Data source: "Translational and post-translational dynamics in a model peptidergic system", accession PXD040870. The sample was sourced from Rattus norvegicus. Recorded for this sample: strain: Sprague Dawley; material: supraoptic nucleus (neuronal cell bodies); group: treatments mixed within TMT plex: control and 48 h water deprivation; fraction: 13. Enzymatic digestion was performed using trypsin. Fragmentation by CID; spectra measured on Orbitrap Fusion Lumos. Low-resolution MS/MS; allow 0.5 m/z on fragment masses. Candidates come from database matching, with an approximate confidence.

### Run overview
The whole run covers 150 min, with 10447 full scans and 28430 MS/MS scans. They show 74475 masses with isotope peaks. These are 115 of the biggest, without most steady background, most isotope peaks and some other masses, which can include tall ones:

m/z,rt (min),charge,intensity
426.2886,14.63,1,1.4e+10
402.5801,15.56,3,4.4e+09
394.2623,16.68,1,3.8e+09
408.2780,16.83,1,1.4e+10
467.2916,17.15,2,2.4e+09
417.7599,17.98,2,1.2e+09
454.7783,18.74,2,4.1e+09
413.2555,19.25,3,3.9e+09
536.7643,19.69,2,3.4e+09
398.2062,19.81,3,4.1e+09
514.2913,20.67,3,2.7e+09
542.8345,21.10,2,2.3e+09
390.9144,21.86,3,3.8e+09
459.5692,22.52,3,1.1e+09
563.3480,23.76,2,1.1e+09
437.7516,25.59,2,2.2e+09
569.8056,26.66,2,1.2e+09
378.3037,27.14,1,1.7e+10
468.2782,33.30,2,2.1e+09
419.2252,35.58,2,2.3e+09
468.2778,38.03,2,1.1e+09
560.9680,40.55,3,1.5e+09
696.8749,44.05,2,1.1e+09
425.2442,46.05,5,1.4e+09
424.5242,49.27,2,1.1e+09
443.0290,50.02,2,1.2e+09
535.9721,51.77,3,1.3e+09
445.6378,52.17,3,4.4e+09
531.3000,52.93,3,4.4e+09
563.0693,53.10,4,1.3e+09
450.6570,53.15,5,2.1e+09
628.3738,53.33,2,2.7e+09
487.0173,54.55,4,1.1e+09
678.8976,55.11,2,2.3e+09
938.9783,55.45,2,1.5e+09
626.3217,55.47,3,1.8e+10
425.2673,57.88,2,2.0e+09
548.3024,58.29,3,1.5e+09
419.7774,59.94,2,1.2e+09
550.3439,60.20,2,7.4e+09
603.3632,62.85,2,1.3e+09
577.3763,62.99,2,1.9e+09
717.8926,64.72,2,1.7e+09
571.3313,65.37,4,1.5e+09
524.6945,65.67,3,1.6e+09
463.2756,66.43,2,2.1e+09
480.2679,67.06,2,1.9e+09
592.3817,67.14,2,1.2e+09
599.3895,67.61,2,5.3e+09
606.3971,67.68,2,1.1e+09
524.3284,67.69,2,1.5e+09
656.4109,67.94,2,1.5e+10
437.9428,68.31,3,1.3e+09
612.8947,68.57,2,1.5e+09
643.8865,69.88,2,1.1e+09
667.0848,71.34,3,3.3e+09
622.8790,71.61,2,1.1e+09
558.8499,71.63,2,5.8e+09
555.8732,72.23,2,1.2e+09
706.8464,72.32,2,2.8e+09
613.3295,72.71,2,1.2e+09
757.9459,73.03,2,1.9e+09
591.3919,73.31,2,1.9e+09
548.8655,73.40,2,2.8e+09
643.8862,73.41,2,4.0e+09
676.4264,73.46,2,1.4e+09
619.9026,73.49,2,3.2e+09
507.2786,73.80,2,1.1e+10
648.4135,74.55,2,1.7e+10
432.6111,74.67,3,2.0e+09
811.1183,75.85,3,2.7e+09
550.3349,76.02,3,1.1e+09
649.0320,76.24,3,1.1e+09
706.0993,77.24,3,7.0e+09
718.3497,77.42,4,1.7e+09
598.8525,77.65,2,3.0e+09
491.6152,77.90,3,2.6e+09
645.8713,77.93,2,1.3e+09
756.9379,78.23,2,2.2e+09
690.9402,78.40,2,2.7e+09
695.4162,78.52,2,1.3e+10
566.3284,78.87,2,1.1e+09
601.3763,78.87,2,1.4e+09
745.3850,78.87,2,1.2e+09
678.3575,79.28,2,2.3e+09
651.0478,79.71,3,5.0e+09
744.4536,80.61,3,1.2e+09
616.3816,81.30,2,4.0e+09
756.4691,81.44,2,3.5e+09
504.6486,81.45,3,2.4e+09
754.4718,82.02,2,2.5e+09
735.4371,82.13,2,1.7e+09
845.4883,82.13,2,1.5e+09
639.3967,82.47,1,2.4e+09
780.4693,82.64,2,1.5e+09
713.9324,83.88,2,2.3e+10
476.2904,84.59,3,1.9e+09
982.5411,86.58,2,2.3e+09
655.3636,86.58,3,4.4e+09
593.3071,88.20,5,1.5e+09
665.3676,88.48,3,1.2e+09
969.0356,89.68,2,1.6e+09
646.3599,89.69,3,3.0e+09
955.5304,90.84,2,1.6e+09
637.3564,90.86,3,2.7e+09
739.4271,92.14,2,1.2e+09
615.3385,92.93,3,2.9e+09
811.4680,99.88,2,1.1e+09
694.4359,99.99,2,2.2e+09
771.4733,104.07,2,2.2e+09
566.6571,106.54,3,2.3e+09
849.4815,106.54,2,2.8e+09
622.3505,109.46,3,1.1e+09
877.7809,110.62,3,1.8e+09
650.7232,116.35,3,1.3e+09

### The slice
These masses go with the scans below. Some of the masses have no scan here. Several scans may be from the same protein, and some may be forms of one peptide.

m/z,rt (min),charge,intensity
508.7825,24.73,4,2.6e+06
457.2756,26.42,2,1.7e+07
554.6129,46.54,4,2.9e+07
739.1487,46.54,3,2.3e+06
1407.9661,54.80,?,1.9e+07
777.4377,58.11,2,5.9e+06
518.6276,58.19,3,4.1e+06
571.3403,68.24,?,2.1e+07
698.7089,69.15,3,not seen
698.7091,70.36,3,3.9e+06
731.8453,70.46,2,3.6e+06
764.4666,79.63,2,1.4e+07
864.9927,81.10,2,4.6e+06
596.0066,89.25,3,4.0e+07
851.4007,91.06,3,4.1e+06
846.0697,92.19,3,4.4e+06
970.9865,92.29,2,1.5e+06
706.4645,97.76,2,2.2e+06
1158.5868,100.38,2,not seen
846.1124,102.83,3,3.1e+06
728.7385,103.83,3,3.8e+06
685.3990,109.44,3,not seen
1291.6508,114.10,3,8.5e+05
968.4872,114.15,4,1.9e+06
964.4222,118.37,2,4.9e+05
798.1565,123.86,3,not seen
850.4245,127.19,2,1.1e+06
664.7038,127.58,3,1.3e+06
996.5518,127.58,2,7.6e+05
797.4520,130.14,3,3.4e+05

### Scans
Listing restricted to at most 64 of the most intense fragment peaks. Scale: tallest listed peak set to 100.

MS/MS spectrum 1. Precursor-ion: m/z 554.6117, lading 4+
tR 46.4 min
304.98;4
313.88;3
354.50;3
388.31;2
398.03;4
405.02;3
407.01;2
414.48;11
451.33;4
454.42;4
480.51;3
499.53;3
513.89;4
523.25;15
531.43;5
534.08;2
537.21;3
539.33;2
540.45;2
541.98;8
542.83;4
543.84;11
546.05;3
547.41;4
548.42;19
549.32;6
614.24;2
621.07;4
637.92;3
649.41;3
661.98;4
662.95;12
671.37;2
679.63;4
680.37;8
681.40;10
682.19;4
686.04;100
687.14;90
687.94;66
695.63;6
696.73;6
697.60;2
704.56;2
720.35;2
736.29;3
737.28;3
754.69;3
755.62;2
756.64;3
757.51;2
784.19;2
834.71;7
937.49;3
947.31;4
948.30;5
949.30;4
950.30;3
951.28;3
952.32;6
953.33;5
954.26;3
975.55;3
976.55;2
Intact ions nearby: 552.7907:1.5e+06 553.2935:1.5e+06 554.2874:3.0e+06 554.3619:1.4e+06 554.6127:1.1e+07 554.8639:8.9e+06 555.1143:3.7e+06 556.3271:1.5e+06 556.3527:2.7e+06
Fragment assignments: 548.42 -> y2 | 523.25 -> b7(3+) | 549.32 -> y2 isotope | 451.33 -> y1 | 975.55 -> y7 | 649.41 -> y3 | 976.55 -> y7 isotope
Sequence: [+304.2071]-AK[+304.2071]K[+304.2071]PTGATPK[+304.2071] - probable

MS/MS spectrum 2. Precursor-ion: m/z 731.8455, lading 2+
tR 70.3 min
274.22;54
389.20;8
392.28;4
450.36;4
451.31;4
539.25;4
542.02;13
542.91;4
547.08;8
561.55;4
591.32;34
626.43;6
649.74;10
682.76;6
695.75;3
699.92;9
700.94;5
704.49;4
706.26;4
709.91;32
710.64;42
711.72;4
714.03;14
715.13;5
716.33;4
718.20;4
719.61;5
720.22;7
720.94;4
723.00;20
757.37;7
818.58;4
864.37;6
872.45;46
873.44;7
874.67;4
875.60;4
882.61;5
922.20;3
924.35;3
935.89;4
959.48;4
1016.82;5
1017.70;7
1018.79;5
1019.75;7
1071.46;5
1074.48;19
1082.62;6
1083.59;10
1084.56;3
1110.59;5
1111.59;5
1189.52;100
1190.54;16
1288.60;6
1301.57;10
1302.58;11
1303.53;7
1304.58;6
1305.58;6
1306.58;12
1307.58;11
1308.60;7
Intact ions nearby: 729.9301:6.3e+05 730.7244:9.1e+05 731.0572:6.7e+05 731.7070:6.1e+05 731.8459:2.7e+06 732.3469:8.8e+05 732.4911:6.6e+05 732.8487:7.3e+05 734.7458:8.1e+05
Fragment assignments: 1189.52 -> b8 | 274.22 -> y2 | 872.45 -> b5 | 591.32 -> y5 | 723.00 -> precursor-18(2+) | 1074.48 -> b7 | 1190.54 -> b8 isotope | 389.20 -> y3 | 757.37 -> b4 | 873.44 -> b5 isotope | 1288.60 -> b9 | 626.43 -> b3 | 1071.46 -> y9 | 539.25 -> b2 | 392.28 -> b1 | 706.26 -> y6 | 959.48 -> b6 | 924.35 -> y8
Sequence: [+304.2071]-SFSMDSDDVR - confident

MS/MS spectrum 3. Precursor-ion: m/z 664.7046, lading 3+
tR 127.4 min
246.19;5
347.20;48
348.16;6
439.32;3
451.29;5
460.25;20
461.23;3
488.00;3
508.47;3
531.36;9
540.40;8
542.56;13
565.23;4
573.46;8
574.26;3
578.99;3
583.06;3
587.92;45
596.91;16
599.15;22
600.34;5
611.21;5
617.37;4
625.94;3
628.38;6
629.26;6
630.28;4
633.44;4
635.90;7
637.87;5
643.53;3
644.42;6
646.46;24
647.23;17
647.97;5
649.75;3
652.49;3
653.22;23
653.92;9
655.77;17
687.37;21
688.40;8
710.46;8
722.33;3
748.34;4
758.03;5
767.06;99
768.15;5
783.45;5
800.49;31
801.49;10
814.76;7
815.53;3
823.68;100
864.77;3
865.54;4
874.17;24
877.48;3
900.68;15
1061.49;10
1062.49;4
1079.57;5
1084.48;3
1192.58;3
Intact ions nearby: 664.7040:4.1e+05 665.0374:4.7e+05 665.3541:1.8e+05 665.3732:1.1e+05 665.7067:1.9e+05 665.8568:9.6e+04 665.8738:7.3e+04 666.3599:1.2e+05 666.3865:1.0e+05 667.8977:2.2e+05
Fragment assignments: 823.68 -> b13(2+) | 767.06 -> b12(2+) | 347.20 -> y3 | 587.92 -> b9-18(2+) | 800.49 -> y7 | 874.17 -> b14(2+) | 653.22 -> b10(2+) | 687.37 -> y6 | 460.25 -> y4 | 596.91 -> b9(2+) | 900.68 -> b15-18(2+) | 801.49 -> y7 isotope | 1061.49 -> b8-18 | 531.36 -> b8-18(2+) | 688.40 -> y6 isotope | 540.40 -> b8(2+) | 573.46 -> y5 | 710.46 -> b11(2+) | 246.19 -> y2 | 1079.57 -> b8 | 783.45 -> y7-17 | 748.34 -> b5 | 1062.49 -> b8-18 isotope | 633.44 -> b4 | 461.23 -> y4 isotope | 574.26 -> y5 isotope | 877.48 -> b6 | 1192.58 -> b9
Sequence: [+304.2071]-GLGTDEDSILNLLTAR - confident

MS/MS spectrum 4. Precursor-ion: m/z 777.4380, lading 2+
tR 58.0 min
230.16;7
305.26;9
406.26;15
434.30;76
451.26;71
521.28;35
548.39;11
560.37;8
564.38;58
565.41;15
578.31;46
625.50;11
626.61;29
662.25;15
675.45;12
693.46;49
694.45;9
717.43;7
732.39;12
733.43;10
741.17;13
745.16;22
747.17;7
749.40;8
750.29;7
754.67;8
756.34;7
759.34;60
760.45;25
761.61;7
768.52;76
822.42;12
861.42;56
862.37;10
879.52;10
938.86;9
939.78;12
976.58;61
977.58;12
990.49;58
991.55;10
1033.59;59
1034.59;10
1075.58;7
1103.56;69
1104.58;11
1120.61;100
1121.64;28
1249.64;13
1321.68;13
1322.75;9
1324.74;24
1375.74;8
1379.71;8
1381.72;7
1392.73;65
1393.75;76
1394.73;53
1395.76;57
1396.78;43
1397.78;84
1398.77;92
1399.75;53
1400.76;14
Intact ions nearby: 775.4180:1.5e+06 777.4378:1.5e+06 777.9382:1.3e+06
Fragment assignments: 1120.61 -> y8 | 434.30 -> b1 | 768.52 -> precursor-18(2+) | 451.26 -> y1 | 1103.56 -> b8 | 976.58 -> y6 | 1033.59 -> y7 | 990.49 -> b7 | 564.38 -> y2 | 861.42 -> b6 | 693.46 -> y3 | 578.31 -> b3 | 521.28 -> b2 | 1121.64 -> y8 isotope | 406.26 -> a1 | 565.41 -> y2 isotope | 822.42 -> y4 | 977.58 -> y6 isotope | 675.45 -> b4 or y3-18 | 732.39 -> b5 | 1104.58 -> b8 isotope | 1034.59 -> y7 isotope | 862.37 -> b6 isotope | 879.52 -> y5 | 991.55 -> b7 isotope | 694.45 -> y3 isotope | 560.37 -> b3-18 | 1075.58 -> a8
Sequence: [+304.2071]-ESGPGEELK[+304.2071] - confident

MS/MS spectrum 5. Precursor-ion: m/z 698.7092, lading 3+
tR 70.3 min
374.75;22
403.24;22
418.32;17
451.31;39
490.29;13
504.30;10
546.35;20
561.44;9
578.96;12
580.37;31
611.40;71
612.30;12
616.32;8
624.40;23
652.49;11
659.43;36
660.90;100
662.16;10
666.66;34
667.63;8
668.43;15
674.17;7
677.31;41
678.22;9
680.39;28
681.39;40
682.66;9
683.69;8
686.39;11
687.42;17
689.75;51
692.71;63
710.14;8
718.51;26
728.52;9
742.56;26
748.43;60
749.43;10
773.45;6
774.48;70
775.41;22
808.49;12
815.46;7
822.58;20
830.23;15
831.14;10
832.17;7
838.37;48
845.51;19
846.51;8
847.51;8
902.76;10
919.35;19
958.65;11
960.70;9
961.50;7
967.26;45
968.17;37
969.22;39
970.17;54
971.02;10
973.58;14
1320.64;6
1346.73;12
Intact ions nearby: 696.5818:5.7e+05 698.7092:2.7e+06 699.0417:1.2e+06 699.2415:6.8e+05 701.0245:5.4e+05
Fragment assignments: 660.90 -> y8(2+) | 611.40 -> y2 | 774.48 -> b4 | 692.71 -> precursor-18(3+) | 748.43 -> y3 | 451.31 -> y1 | 659.43 -> b3 | 718.51 -> y9(2+) | 742.56 -> b10(2+) | 624.40 -> b8(2+) | 374.75 -> y3(2+) or y6(3+) | 775.41 -> b4 isotope | 546.35 -> b2 | 822.58 -> b11(2+) | 845.51 -> b5 | 418.32 -> b1 | 973.58 -> b6 | 1346.73 -> b9 | 612.30 -> y2 isotope | 749.43 -> y3 isotope | 504.30 -> y5(2+) | 561.44 -> y6(2+) | 847.51 -> y4 | 846.51 -> b5 isotope | 674.17 -> b9(2+) | 1320.64 -> y8
Sequence: [+304.2071]-LQIN[+0.9840]AQNC[+57.0215]VHC[+57.0215]K[+304.2071] - confident

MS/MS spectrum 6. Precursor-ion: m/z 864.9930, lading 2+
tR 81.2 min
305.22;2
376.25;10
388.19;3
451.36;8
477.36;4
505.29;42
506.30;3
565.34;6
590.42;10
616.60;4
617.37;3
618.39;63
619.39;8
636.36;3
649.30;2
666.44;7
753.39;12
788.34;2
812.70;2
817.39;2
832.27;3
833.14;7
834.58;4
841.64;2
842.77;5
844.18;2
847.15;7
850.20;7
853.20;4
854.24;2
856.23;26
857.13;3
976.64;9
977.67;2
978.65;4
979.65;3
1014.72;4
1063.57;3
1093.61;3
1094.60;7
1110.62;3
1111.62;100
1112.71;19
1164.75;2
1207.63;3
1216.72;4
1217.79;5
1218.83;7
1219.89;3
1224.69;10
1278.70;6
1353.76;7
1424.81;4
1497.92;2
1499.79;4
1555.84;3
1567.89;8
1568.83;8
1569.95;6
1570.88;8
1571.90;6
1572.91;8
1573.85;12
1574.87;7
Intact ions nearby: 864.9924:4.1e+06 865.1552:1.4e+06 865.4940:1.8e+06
Fragment assignments: 1111.62 -> y7 | 618.39 -> b3 | 505.29 -> b2 | 856.23 -> precursor-18(2+) | 1112.71 -> y7 isotope | 753.39 -> y4 | 590.42 -> a3 | 1224.69 -> y8 | 376.25 -> b1 | 976.64 -> b6 | 619.39 -> b3 isotope | 451.36 -> y1 | 1094.60 -> y7-17 | 1353.76 -> y9 | 666.44 -> y3 | 565.34 -> y2 | 1278.70 -> b9 | 834.58 -> a5 | 477.36 -> a2 | 1063.57 -> b7 | 1093.61 -> y7-18 | 1207.63 -> y8-17 | 506.30 -> b2 isotope | 1164.75 -> b8 | 649.30 -> y3-17 | 977.67 -> b6 isotope
Sequence: [+304.2071]-AEIPFNSTNK[+304.2071] - confident

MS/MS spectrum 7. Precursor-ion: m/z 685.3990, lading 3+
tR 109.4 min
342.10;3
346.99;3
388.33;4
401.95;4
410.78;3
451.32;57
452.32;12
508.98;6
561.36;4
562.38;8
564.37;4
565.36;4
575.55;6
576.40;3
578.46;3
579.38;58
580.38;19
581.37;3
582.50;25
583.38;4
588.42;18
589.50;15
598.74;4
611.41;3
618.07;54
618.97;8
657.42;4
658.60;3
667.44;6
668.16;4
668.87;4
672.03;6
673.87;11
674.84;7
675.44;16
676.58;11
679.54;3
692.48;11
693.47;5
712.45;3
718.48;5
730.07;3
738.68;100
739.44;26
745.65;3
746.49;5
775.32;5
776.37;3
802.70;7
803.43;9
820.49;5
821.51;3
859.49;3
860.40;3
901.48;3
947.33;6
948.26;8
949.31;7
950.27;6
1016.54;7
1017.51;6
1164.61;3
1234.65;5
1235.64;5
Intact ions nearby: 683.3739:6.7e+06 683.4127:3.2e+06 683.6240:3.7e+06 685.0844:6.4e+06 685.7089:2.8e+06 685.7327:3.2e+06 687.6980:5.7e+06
Fragment assignments: 738.68 -> b11(2+) | 579.38 -> y2 | 451.32 -> y1 | 618.07 -> b9(2+) | 582.50 -> b8(2+) | 580.38 -> y2 isotope | 588.42 -> b3 | 675.44 -> b4 | 452.32 -> y1 isotope | 692.48 -> y3 | 803.43 -> y4-17 | 562.38 -> y2-17 | 1016.54 -> b7 | 1017.51 -> b7 isotope | 693.47 -> y3 isotope | 820.49 -> y4 | 1234.65 -> b9 | 657.42 -> b4-18 | 561.36 -> y2-18 | 410.78 -> y4(2+) | 821.51 -> y4 isotope | 901.48 -> b6
Sequence: [+304.2071]-GLISPEDFAQLQK[+304.2071] - confident

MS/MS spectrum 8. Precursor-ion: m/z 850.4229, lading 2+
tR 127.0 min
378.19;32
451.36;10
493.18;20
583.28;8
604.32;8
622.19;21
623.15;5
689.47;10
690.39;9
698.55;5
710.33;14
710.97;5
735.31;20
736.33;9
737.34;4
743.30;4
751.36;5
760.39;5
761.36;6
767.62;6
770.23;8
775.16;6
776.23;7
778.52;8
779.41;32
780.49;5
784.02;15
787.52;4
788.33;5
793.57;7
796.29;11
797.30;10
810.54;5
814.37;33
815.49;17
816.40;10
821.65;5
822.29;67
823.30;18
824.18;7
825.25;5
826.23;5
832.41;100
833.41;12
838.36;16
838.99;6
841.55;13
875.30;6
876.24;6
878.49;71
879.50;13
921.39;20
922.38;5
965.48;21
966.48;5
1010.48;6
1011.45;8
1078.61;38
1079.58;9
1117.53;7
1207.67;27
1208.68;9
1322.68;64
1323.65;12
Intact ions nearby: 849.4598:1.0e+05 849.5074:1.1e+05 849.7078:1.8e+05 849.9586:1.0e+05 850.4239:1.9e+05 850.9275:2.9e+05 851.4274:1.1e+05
Fragment assignments: 878.49 -> b5 | 822.29 -> y7 | 1322.68 -> b9 | 1078.61 -> b7 | 779.41 -> b4 | 378.19 -> y3 | 1207.67 -> b8 | 622.19 -> y5 | 965.48 -> b6 | 735.31 -> y6 | 921.39 -> y8 | 493.18 -> y4 | 823.30 -> y7 isotope | 841.55 -> precursor-18(2+) | 879.50 -> b5 isotope | 1323.65 -> b9 isotope | 1079.58 -> b7 isotope | 736.33 -> y6 isotope | 1208.68 -> b8 isotope | 583.28 -> b2 | 1117.53 -> y10 | 761.36 -> b4-18 | 922.38 -> y8 isotope | 780.49 -> b4 isotope | 966.48 -> b6 isotope | 623.15 -> y5 isotope | 751.36 -> a4
Sequence: [+304.2071]-DYPVVSIEDPFD - confident

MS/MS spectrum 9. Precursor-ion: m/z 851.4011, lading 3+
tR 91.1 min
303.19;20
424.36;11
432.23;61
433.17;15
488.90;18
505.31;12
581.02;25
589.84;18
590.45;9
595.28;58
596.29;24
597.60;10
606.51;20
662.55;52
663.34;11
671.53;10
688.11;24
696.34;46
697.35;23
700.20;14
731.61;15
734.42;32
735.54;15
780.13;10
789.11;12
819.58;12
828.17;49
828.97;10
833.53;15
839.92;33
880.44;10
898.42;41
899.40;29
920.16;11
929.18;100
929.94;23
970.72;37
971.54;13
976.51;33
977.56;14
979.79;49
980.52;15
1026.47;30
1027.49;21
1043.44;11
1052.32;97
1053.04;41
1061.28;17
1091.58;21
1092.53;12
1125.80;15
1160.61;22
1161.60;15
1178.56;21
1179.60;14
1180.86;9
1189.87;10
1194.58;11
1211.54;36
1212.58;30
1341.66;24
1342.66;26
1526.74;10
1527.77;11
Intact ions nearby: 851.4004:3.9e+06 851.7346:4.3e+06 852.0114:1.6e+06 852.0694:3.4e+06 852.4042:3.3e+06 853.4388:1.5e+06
Fragment assignments: 929.18 -> b13(2+) | 1052.32 -> b15-18(2+) | 432.23 -> y3 | 595.28 -> y4 | 662.55 -> b9-18(2+) | 979.79 -> b14(2+) | 828.17 -> b12(2+) | 696.34 -> y5 | 898.42 -> y6 | 970.72 -> b14-18(2+) | 1211.54 -> y9 | 976.51 -> b6 | 734.42 -> b4 | 1026.47 -> y7 | 1212.58 -> y9 isotope | 899.40 -> y6 isotope | 1341.66 -> b9 | 688.11 -> y10(2+) | 596.29 -> y4 isotope | 697.35 -> y5 isotope | 1160.61 -> b8-18 | 1091.58 -> b7 | 1178.56 -> b8 | 1027.49 -> y7 isotope | 606.51 -> y9(2+) | 303.19 -> y2 | 488.90 -> b6(2+) | 1061.28 -> b15(2+) | 433.17 -> y3 isotope | 731.61 -> y11(2+) | 1125.80 -> b16(2+) | 735.54 -> b4 isotope | 977.56 -> b6 isotope | 1179.60 -> b8 isotope | 505.31 -> b2 | 789.11 -> y12(2+) | 1092.53 -> b7 isotope | 920.16 -> b13-18(2+) | 424.36 -> b5(2+) | 1527.77 -> b11 isotope | 880.44 -> y6-18 | 1189.87 -> b17(2+) | 671.53 -> b9(2+) | 1526.74 -> b11
Sequence: [+304.2071]-TVNDLEDSYGQQW[+15.9949]TYEQR - probable

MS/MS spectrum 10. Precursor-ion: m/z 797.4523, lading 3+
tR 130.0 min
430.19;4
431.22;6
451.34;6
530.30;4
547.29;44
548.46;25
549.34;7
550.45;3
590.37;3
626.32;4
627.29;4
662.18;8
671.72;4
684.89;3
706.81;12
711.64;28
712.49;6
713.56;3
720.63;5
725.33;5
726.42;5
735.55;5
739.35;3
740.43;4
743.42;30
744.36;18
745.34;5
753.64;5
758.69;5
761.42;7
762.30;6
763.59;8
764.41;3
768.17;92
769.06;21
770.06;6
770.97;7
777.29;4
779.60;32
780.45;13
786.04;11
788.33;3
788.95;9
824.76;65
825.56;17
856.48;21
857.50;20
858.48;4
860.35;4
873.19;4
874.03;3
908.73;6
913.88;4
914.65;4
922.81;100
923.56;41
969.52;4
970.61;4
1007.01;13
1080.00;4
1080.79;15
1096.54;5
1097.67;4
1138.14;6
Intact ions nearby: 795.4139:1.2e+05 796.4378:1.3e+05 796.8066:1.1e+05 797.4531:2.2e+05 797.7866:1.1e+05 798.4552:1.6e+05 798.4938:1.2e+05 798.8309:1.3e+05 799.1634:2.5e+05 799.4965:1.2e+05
Fragment assignments: 922.81 -> b15(2+) | 768.17 -> b12(2+) | 824.76 -> b13(2+) | 547.29 -> y5 | 743.42 -> y7 | 711.64 -> b11(2+) | 856.48 -> y8 | 744.36 -> y7 isotope | 1007.01 -> b17(2+) | 662.18 -> b10(2+) | 1096.54 -> b8 | 969.52 -> y9 | 873.19 -> b14(2+) | 626.32 -> b3 | 1097.67 -> b8 isotope
Sequence: [+304.2071]-HIADLAGNPEVILPVPAFNV - confident

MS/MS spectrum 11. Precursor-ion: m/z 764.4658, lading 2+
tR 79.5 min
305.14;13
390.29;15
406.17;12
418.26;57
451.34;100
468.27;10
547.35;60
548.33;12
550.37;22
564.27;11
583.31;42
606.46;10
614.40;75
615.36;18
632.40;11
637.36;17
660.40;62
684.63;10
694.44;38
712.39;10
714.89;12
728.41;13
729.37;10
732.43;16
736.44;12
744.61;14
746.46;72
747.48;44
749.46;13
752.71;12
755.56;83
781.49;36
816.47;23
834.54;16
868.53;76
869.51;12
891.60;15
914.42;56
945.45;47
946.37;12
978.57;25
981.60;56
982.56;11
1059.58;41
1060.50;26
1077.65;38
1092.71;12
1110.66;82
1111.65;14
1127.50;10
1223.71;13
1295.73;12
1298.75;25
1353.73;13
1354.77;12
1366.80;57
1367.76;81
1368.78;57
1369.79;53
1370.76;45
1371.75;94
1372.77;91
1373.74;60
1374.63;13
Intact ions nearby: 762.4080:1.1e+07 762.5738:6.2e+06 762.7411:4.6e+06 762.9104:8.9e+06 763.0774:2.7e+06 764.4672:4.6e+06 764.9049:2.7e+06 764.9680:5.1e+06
Fragment assignments: 451.34 -> y1 | 755.56 -> precursor-18(2+) | 1110.66 -> y8 | 868.53 -> y6 | 660.40 -> b3 | 547.35 -> b2 | 418.26 -> b1 | 981.60 -> y7 | 1059.58 -> b8-18 | 1077.65 -> b8 | 694.44 -> y4 | 781.49 -> y5 | 1060.50 -> b8-18 isotope | 978.57 -> b7 | 816.47 -> b5-18 | 550.37 -> y2 | 637.36 -> y3 | 834.54 -> b5 | 390.29 -> a1 | 891.60 -> b6 | 1111.65 -> y8 isotope | 548.33 -> b2 isotope | 869.51 -> y6 isotope | 632.40 -> a3 | 982.56 -> y7 isotope
Sequence: [+304.2071]-IELSSGSVK[+304.2071] - confident

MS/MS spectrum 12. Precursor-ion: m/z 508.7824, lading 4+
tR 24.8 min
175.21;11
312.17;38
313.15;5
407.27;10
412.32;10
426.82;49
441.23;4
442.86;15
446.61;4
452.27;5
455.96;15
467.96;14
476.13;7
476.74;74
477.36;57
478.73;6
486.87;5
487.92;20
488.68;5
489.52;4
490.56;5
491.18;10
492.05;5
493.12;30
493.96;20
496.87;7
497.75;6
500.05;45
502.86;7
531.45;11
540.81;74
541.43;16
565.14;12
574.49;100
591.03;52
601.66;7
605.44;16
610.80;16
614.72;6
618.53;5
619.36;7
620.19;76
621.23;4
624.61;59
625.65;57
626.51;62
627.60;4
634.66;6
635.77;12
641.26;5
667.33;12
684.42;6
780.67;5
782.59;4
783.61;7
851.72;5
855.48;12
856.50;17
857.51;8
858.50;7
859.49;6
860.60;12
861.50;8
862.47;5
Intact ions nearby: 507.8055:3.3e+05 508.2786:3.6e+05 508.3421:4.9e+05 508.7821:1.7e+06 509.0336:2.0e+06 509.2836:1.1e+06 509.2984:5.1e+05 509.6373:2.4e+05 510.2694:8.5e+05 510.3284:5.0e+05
Fragment assignments: 574.49 -> b9(3+) | 620.19 -> b10(3+) | 540.81 -> b4(2+) | 476.74 -> y7(2+) | 591.03 -> y9(2+) | 426.82 -> b2(2+) | 312.17 -> y2 | 541.43 -> y8(2+) | 605.44 -> b5(2+) | 455.96 -> b6(3+) | 667.33 -> y5 | 531.45 -> b8(3+) | 175.21 -> y1 | 412.32 -> y6(2+) | 441.23 -> y3
Sequence: [+304.2071]-K[+304.2071]DVEERPEEHR - confident

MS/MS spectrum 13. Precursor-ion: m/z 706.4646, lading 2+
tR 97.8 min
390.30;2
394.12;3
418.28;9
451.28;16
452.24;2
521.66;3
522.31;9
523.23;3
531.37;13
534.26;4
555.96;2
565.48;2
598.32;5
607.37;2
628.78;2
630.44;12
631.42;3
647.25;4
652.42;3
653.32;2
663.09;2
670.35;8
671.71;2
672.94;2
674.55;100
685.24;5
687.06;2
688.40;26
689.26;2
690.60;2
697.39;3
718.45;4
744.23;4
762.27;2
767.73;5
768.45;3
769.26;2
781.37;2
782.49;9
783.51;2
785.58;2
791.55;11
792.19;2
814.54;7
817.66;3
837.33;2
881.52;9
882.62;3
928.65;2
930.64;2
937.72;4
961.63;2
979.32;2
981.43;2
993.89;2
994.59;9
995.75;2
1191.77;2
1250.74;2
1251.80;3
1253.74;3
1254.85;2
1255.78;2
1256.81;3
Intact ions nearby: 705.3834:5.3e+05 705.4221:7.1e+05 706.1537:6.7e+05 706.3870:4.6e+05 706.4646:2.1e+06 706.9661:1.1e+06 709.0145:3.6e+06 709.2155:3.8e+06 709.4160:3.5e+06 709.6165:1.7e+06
Fragment assignments: 451.28 -> y1 | 531.37 -> b2 | 630.44 -> b3 | 994.59 -> y6 | 881.52 -> y5 | 418.28 -> b1 | 782.49 -> y4 | 814.54 -> b5 | 598.32 -> y2 | 631.42 -> b3 isotope | 697.39 -> precursor-18(2+) | 882.62 -> y5 isotope | 961.63 -> b6 | 390.30 -> a1 | 452.24 -> y1 isotope | 783.51 -> y4 isotope | 995.75 -> y6 isotope
Sequence: [+304.2071]-LIVALM[+15.9949]K[+304.2071] - likely / [+304.2071]-IIVAIM[+15.9949]K[+304.2071] - unlikely / [+304.2071]-ILVALM[+15.9949]K[+304.2071] - unlikely

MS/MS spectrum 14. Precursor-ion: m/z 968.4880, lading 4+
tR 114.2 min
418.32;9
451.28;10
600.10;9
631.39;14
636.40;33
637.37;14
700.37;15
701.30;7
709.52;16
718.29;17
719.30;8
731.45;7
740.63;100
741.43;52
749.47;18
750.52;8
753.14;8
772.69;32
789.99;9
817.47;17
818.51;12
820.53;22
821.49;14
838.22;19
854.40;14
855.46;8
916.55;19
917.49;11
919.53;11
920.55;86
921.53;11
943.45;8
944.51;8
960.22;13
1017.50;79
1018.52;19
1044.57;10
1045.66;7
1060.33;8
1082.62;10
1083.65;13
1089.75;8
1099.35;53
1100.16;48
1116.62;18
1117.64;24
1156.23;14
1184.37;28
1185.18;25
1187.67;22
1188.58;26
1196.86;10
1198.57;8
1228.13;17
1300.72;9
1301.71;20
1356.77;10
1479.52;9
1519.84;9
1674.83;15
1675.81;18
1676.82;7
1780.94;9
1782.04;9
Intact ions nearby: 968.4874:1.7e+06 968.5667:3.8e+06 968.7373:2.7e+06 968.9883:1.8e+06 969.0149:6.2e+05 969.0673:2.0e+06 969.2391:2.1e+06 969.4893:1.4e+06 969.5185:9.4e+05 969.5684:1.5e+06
Fragment assignments: 740.63 -> y14(2+) | 1099.35 -> y21(2+) | 1184.37 -> y23(2+) | 1187.67 -> b20-18(2+) | 916.55 -> b6 | 1675.81 -> b13 isotope | 718.29 -> b4 | 817.47 -> b5 | 709.52 -> b10(2+) | 1674.83 -> b13 | 700.37 -> b4-18 | 631.39 -> b3 | 960.22 -> b15(2+) | 917.49 -> b6 isotope | 1044.57 -> b7 | 1356.77 -> y26(2+) | 1196.86 -> b20(2+) | 1479.52 -> y14 | 1060.33 -> b17(2+) | 719.30 -> b4 isotope | 1198.57 -> y11 | 943.45 -> y8 | 1045.66 -> b7 isotope | 731.45 -> y6
Sequence: [+304.2071]-QVVSVVQDEESGLPFEAGSEPPSPASPDNVTELR - probable

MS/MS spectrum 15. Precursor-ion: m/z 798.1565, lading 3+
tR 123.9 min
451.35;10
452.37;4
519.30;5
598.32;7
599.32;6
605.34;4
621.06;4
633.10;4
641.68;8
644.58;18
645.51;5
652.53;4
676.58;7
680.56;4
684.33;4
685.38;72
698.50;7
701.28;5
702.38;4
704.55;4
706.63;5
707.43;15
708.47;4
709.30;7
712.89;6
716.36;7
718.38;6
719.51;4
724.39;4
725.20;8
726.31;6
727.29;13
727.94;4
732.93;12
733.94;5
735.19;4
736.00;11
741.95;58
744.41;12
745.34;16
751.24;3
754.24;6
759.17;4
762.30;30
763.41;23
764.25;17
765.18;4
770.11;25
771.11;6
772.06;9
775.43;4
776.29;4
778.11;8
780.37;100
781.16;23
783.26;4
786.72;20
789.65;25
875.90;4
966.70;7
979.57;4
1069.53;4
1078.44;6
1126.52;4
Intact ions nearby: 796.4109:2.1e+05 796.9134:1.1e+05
Fragment assignments: no assignments
Sequence: unknown

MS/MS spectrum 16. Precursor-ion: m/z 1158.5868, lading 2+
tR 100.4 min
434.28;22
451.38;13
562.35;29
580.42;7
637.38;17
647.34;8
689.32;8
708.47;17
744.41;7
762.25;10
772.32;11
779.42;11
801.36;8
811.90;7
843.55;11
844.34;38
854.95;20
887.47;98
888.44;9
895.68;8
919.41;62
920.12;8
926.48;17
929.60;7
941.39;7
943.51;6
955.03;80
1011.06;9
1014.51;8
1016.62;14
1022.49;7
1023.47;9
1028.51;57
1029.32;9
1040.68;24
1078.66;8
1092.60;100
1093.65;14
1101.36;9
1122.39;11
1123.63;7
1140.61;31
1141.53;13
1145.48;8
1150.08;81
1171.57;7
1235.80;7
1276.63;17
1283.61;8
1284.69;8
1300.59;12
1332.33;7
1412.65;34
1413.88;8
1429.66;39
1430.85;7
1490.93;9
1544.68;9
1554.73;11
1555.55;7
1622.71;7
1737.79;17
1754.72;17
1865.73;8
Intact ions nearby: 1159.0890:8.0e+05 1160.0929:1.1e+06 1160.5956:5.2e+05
Fragment assignments: 1092.60 -> b13(2+) | 887.47 -> b5 | 1150.08 -> precursor-18(2+) | 955.03 -> b11(2+) | 919.41 -> b10(2+) | 1028.51 -> b12(2+) | 1429.66 -> y9 | 1412.65 -> y9-17 | 562.35 -> b2 | 1040.68 -> y6 | 434.28 -> b1 | 854.95 -> b9(2+) | 1276.63 -> b8 | 1754.72 -> y12 | 1737.79 -> y12-17 | 1016.62 -> b6 | 1300.59 -> y8 | 772.32 -> b4 | 888.44 -> b5 isotope | 1023.47 -> y6-17 | 1544.68 -> y10 | 1145.48 -> b7 | 1283.61 -> y8-17 | 1284.69 -> y8-17 isotope | 1430.85 -> y9 isotope | 1171.57 -> y7 | 744.41 -> a4 | 1022.49 -> y6-18
Sequence: [+304.2071]-EQPLDEEMK[+304.2071]EAFQN - confident

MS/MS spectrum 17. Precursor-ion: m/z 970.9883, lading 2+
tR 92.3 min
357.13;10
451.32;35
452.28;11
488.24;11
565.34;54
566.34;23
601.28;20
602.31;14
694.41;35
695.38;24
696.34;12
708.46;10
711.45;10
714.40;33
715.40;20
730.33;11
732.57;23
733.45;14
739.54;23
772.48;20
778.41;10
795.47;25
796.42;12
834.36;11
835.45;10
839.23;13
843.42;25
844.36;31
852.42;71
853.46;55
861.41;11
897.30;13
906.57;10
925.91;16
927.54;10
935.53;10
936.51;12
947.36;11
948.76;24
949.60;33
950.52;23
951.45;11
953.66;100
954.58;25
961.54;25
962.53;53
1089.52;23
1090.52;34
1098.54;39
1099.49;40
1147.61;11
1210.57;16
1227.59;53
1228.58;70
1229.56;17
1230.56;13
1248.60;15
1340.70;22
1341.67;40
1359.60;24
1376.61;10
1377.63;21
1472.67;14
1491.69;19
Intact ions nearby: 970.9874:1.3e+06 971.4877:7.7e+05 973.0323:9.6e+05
Fragment assignments: 852.42 -> y5 | 565.34 -> y2 | 1227.59 -> y8 | 1098.54 -> y7 | 451.32 -> y1 | 694.41 -> y3 | 714.40 -> b6 | 795.47 -> y4 | 843.42 -> b7 | 1359.60 -> b12-17 | 566.34 -> y2 isotope | 1089.52 -> b9 | 1340.70 -> y9 | 601.28 -> b5 | 1210.57 -> y8-17 | 1472.67 -> b13-18 | 796.42 -> y4 isotope | 357.13 -> b3 | 778.41 -> y4-17 | 1376.61 -> b12
Sequence: IDQLMIEMDGTENK[+304.2071] - confident

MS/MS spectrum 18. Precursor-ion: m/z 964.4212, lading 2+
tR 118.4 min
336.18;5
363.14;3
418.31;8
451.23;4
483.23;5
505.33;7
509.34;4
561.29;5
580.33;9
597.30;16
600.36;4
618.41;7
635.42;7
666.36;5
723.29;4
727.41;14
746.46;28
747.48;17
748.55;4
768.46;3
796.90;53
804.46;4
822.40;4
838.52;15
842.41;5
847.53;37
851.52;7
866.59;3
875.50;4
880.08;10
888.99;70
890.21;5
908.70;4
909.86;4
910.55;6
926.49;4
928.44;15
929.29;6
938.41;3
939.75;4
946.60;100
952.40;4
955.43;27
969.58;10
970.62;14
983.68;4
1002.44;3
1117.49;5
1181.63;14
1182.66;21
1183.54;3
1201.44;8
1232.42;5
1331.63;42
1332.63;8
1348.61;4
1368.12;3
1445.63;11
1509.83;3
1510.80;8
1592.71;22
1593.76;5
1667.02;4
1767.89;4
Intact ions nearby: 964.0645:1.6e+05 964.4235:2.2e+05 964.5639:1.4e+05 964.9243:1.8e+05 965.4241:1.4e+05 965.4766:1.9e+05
Fragment assignments: 1331.63 -> b9 | 955.43 -> precursor-18(2+) | 1592.71 -> b11 | 597.30 -> y5 | 727.41 -> b4 | 1445.63 -> b10 | 580.33 -> b3 | 1201.44 -> y10 | 1332.63 -> b9 isotope | 483.23 -> y4 | 842.41 -> b5 | 336.18 -> y3 | 1593.76 -> b11 isotope | 1117.49 -> b7 | 1232.42 -> b8 | 1348.61 -> y11 | 509.34 -> b2 | 926.49 -> y8 | 1002.44 -> b6
Sequence: [+304.2071]-GFAFDC[+57.0215]DDVNFTTD - confident

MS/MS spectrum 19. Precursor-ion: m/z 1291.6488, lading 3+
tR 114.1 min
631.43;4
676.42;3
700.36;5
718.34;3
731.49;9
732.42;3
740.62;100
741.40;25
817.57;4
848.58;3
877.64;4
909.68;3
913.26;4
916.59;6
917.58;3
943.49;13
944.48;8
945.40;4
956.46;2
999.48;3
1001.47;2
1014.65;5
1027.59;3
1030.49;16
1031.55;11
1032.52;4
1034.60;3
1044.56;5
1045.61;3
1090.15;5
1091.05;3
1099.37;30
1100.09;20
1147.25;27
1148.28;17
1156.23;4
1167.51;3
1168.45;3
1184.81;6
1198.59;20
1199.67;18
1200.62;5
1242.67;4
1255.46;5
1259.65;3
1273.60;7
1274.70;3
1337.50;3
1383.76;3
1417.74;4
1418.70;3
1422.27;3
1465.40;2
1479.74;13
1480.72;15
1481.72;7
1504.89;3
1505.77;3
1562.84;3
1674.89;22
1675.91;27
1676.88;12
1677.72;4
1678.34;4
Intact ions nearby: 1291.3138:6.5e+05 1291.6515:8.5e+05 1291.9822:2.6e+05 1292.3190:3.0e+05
Fragment assignments: 740.62 -> y14(2+) | 1099.37 -> y21(2+) | 1675.91 -> b13 isotope | 1674.89 -> b13 | 1198.59 -> y11 | 1199.67 -> y11 isotope | 1030.49 -> y9 | 943.49 -> y8 | 1479.74 -> y14 | 1031.55 -> y9 isotope | 731.49 -> y6 | 944.48 -> y8 isotope | 916.59 -> b6 | 1044.56 -> b7 | 817.57 -> b5 | 631.43 -> b3 | 1417.74 -> b10 | 718.34 -> b4 | 1418.70 -> b10 isotope | 732.42 -> y6 isotope | 1045.61 -> b7 isotope | 1027.59 -> b7-17 | 917.58 -> b6 isotope
Sequence: [+304.2071]-QVVSVVQDEESGLPFEAGSEPPSPASPDNVTELR isolated at M+2 - likely / [+304.2071]-QVVSVVQDEESGLPFEAGSEPPSPASPDN[+0.9840]VTELR isolated at M+1 - unlikely

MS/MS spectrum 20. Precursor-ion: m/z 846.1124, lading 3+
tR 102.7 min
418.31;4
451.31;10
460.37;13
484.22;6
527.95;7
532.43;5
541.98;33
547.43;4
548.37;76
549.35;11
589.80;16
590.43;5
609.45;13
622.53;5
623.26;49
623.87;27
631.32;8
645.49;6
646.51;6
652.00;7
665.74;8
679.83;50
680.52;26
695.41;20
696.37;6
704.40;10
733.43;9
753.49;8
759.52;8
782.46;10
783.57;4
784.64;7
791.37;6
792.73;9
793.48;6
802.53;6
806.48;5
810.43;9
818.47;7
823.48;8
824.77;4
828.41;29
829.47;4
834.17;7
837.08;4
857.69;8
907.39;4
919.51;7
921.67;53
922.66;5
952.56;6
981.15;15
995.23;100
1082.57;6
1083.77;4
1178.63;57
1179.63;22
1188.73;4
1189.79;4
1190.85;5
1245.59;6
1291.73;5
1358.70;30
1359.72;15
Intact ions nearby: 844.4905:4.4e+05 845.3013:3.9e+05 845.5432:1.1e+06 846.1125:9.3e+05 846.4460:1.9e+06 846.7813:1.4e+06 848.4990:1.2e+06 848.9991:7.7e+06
Fragment assignments: 995.23 -> b13(2+) | 548.37 -> y2 | 1178.63 -> y7 | 921.67 -> b12(2+) | 679.83 -> b8(2+) | 623.26 -> b7(2+) | 541.98 -> b6(2+) | 1358.70 -> b8 | 1179.63 -> y7 isotope | 695.41 -> y3 | 589.80 -> y7(2+) | 1359.72 -> b8 isotope | 460.37 -> b5(2+) | 549.35 -> y2 isotope | 782.46 -> b4 | 451.31 -> y1 | 792.73 -> b10(2+) | 823.48 -> y4 | 919.51 -> b5 | 696.37 -> y3 isotope | 646.51 -> y8(2+) | 1082.57 -> b6 | 1245.59 -> b7 | 952.56 -> y5 | 1291.73 -> y8 | 806.48 -> y4-17 | 622.53 -> b3 | 418.31 -> b1 | 783.57 -> b4 isotope
Sequence: [+304.2071]-LGFC[+57.0215]HYYLPEEQFPK[+304.2071] - confident

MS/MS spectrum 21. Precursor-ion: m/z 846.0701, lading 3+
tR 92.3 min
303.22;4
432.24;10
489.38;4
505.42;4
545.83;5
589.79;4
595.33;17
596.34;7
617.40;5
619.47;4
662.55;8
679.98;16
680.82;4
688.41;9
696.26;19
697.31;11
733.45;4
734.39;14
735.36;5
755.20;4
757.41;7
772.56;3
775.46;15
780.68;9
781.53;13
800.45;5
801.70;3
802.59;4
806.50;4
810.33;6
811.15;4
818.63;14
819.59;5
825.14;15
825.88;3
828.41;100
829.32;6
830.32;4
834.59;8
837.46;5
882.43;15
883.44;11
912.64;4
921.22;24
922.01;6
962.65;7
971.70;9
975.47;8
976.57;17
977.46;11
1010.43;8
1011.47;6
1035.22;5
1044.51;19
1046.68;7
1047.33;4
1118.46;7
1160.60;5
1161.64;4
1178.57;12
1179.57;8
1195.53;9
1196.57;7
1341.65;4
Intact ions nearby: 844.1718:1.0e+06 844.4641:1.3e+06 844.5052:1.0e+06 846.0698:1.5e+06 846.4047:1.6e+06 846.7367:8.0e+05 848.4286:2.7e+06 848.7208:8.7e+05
Relative to scan 9, the neutral mass is about 15.99 Da lighter. Shared peaks include that scan's b4, b6, b8, b9, y2, y3, y4 and y5. Moved by the same mass, divided by the ion's charge: that scan's b13(2+) to 921.22, b14(2+) to 971.70, y6 to 882.43, y7 to 1010.43, y9 to 1195.53.
Fragment assignments: 921.22 -> b13(2+) | 696.26 -> y5 | 595.33 -> y4 | 976.57 -> b6 | 679.98 -> y10(2+) | 882.43 -> y6 | 734.39 -> b4 | 1178.57 -> b8 | 977.46 -> b6 isotope | 697.31 -> y5 isotope | 432.24 -> y3 | 780.68 -> y12(2+) | 1195.53 -> y9 | 971.70 -> b14(2+) | 1010.43 -> y7 | 1179.57 -> b8 isotope | 596.34 -> y4 isotope | 1196.57 -> y9 isotope | 1011.47 -> y7 isotope | 1160.60 -> b8-18 | 735.36 -> b4 isotope | 1341.65 -> b9 | 303.22 -> y2 | 505.42 -> b2 | 619.47 -> b3
Sequence: [+304.2071]-TVNDLEDSYGQQWTYEQR - confident

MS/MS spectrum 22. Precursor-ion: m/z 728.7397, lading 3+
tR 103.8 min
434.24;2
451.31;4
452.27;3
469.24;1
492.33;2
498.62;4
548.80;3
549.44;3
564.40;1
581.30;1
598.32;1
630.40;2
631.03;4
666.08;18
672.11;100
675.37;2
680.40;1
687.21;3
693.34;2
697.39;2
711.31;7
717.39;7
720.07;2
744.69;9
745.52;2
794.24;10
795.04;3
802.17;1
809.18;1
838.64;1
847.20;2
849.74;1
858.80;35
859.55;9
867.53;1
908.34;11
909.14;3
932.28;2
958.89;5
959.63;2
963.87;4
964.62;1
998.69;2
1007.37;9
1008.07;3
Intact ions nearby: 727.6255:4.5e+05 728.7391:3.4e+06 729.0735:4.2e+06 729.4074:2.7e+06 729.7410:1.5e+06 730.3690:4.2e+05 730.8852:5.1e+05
Fragment assignments: 672.11 -> y15(3+) | 858.80 -> y12(2+) | 666.08 -> y15-18(3+) or y15-17(3+) | 908.34 -> y13(2+) | 794.24 -> y11(2+) | 744.69 -> y10(2+) | 1007.37 -> y15(2+) | 958.89 -> y14(2+) | 451.31 -> b5-18 | 687.21 -> y9(2+) | 548.80 -> y7(2+) | 630.40 -> y8(2+)
Sequence: GNPTVEVDLYTAK[+304.2071]GLFR - confident

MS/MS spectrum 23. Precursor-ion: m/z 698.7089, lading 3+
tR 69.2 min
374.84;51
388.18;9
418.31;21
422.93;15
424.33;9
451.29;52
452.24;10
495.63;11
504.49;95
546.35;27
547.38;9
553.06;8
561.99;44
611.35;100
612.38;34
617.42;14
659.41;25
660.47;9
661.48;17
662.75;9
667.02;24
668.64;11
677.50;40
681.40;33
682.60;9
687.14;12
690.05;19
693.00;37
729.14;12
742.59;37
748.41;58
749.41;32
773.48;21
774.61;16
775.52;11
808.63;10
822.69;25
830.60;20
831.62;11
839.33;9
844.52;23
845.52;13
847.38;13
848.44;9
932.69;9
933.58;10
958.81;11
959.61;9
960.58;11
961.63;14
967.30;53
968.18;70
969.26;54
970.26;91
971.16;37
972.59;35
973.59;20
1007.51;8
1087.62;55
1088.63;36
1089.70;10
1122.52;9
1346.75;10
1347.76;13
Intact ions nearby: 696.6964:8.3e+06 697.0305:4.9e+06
The same precursor as scan 5. A modification may sit on another residue here, which would move the fragments between the two sites. Shared peaks include that scan's b9, b10(2+), b11(2+), y1, y2, y3, y4 and y5(2+).
Fragment assignments: 611.35 -> y2 | 504.49 -> y5(2+) | 748.41 -> y3 | 1087.62 -> b7 | 451.29 -> y1 | 374.84 -> y3(2+) or y6(3+) | 561.99 -> y6(2+) | 693.00 -> precursor-18(3+) | 742.59 -> b10(2+) | 1088.63 -> b7 isotope | 972.59 -> b6 | 612.38 -> y2 isotope | 749.41 -> y3 isotope | 546.35 -> b2 | 659.41 -> b3 | 822.69 -> b11(2+) | 844.52 -> b5 | 418.31 -> b1 | 773.48 -> b4 | 973.59 -> b6 isotope | 661.48 -> y8(2+) | 847.38 -> y4 | 845.52 -> b5 isotope | 1346.75 -> b9 | 452.24 -> y1 isotope | 1122.52 -> y6 | 660.47 -> b3 isotope | 848.44 -> y4 isotope | 424.33 -> y4(2+) | 547.38 -> b2 isotope | 1007.51 -> y5
Sequence: [+304.2071]-LQINAQN[+0.9840]C[+57.0215]VHC[+57.0215]K[+304.2071] - confident

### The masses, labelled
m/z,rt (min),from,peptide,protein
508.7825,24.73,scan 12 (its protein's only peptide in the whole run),[+304.2071]-K[+304.2071]DVEERPEEHR,Ccsap (rests on one peptide)
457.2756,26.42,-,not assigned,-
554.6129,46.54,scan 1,[+304.2071]-AK[+304.2071]K[+304.2071]PTGATPK[+304.2071],H1-5
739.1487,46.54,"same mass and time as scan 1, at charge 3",[+304.2071]-AK[+304.2071]K[+304.2071]PTGATPK[+304.2071],H1-5
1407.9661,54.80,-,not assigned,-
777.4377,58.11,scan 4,[+304.2071]-ESGPGEELK[+304.2071],Bbs7
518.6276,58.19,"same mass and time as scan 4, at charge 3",[+304.2071]-ESGPGEELK[+304.2071],Bbs7
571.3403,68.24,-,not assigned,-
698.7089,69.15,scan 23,[+304.2071]-LQINAQN[+0.9840]C[+57.0215]VHC[+57.0215]K[+304.2071],Etfdh
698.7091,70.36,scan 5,[+304.2071]-LQIN[+0.9840]AQNC[+57.0215]VHC[+57.0215]K[+304.2071],Etfdh
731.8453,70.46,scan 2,[+304.2071]-SFSMDSDDVR,Abtb3
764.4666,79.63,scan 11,[+304.2071]-IELSSGSVK[+304.2071],Atp1a3
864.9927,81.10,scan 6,[+304.2071]-AEIPFNSTNK[+304.2071],Atp1a3 (or a close relative)
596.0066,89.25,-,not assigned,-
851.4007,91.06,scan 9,[+304.2071]-TVNDLEDSYGQQW[+15.9949]TYEQR,Atp1a3
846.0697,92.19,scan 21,[+304.2071]-TVNDLEDSYGQQWTYEQR,Atp1a3
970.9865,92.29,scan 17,IDQLMIEMDGTENK[+304.2071],Eno1
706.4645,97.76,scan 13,[+304.2071]-LIVALM[+15.9949]K[+304.2071] (I or L uncertain),Anxa5
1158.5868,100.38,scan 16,[+304.2071]-EQPLDEEMK[+304.2071]EAFQN,Atp1a3
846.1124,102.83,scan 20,[+304.2071]-LGFC[+57.0215]HYYLPEEQFPK[+304.2071],Atp1a3
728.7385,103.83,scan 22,GNPTVEVDLYTAK[+304.2071]GLFR,Eno1
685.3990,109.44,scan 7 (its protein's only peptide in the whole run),[+304.2071]-GLISPEDFAQLQK[+304.2071],Dgka (rests on one peptide)
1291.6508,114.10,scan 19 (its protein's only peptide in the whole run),[+304.2071]-QVVSVVQDEESGLPFEAGSEPPSPASPDNVTELR isolated at M+2 (uncertain),Niban2 (rests on one peptide)
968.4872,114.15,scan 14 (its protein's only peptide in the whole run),[+304.2071]-QVVSVVQDEESGLPFEAGSEPPSPASPDNVTELR,Niban2 (rests on one peptide)
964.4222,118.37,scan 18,[+304.2071]-GFAFDC[+57.0215]DDVNFTTD,Atp1a3
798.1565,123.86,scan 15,not assigned,-
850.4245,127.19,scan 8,[+304.2071]-DYPVVSIEDPFD,Eno1
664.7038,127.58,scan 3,[+304.2071]-GLGTDEDSILNLLTAR,Anxa5
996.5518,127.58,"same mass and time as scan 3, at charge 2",[+304.2071]-GLGTDEDSILNLLTAR,Anxa5
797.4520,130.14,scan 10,[+304.2071]-HIADLAGNPEVILPVPAFNV,Eno1

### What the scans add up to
- Scans 3 and 13: 2 peptides of Annexin A5 (Anxa5, P14668). These scans cover residues 28-43 and 78-84 of its 319 residues.
- Scans 6, 9, 11, 16, 18, 20 and 21: 6 peptides of Sodium/potassium-transporting ATPase subunit alpha-3 (Atp1a3, P06687). These scans cover residues 450-458, 468-477, 517-530, 543-571 and 884-901 of its 1013 residues. 1 of the peptides could also come from a close relative.
- Scans 8, 10, 17 and 22: 4 peptides of Alpha-enolase (Eno1, P04764). These scans cover residues 16-32, 90-103, 133-152 and 286-297 of its 434 residues.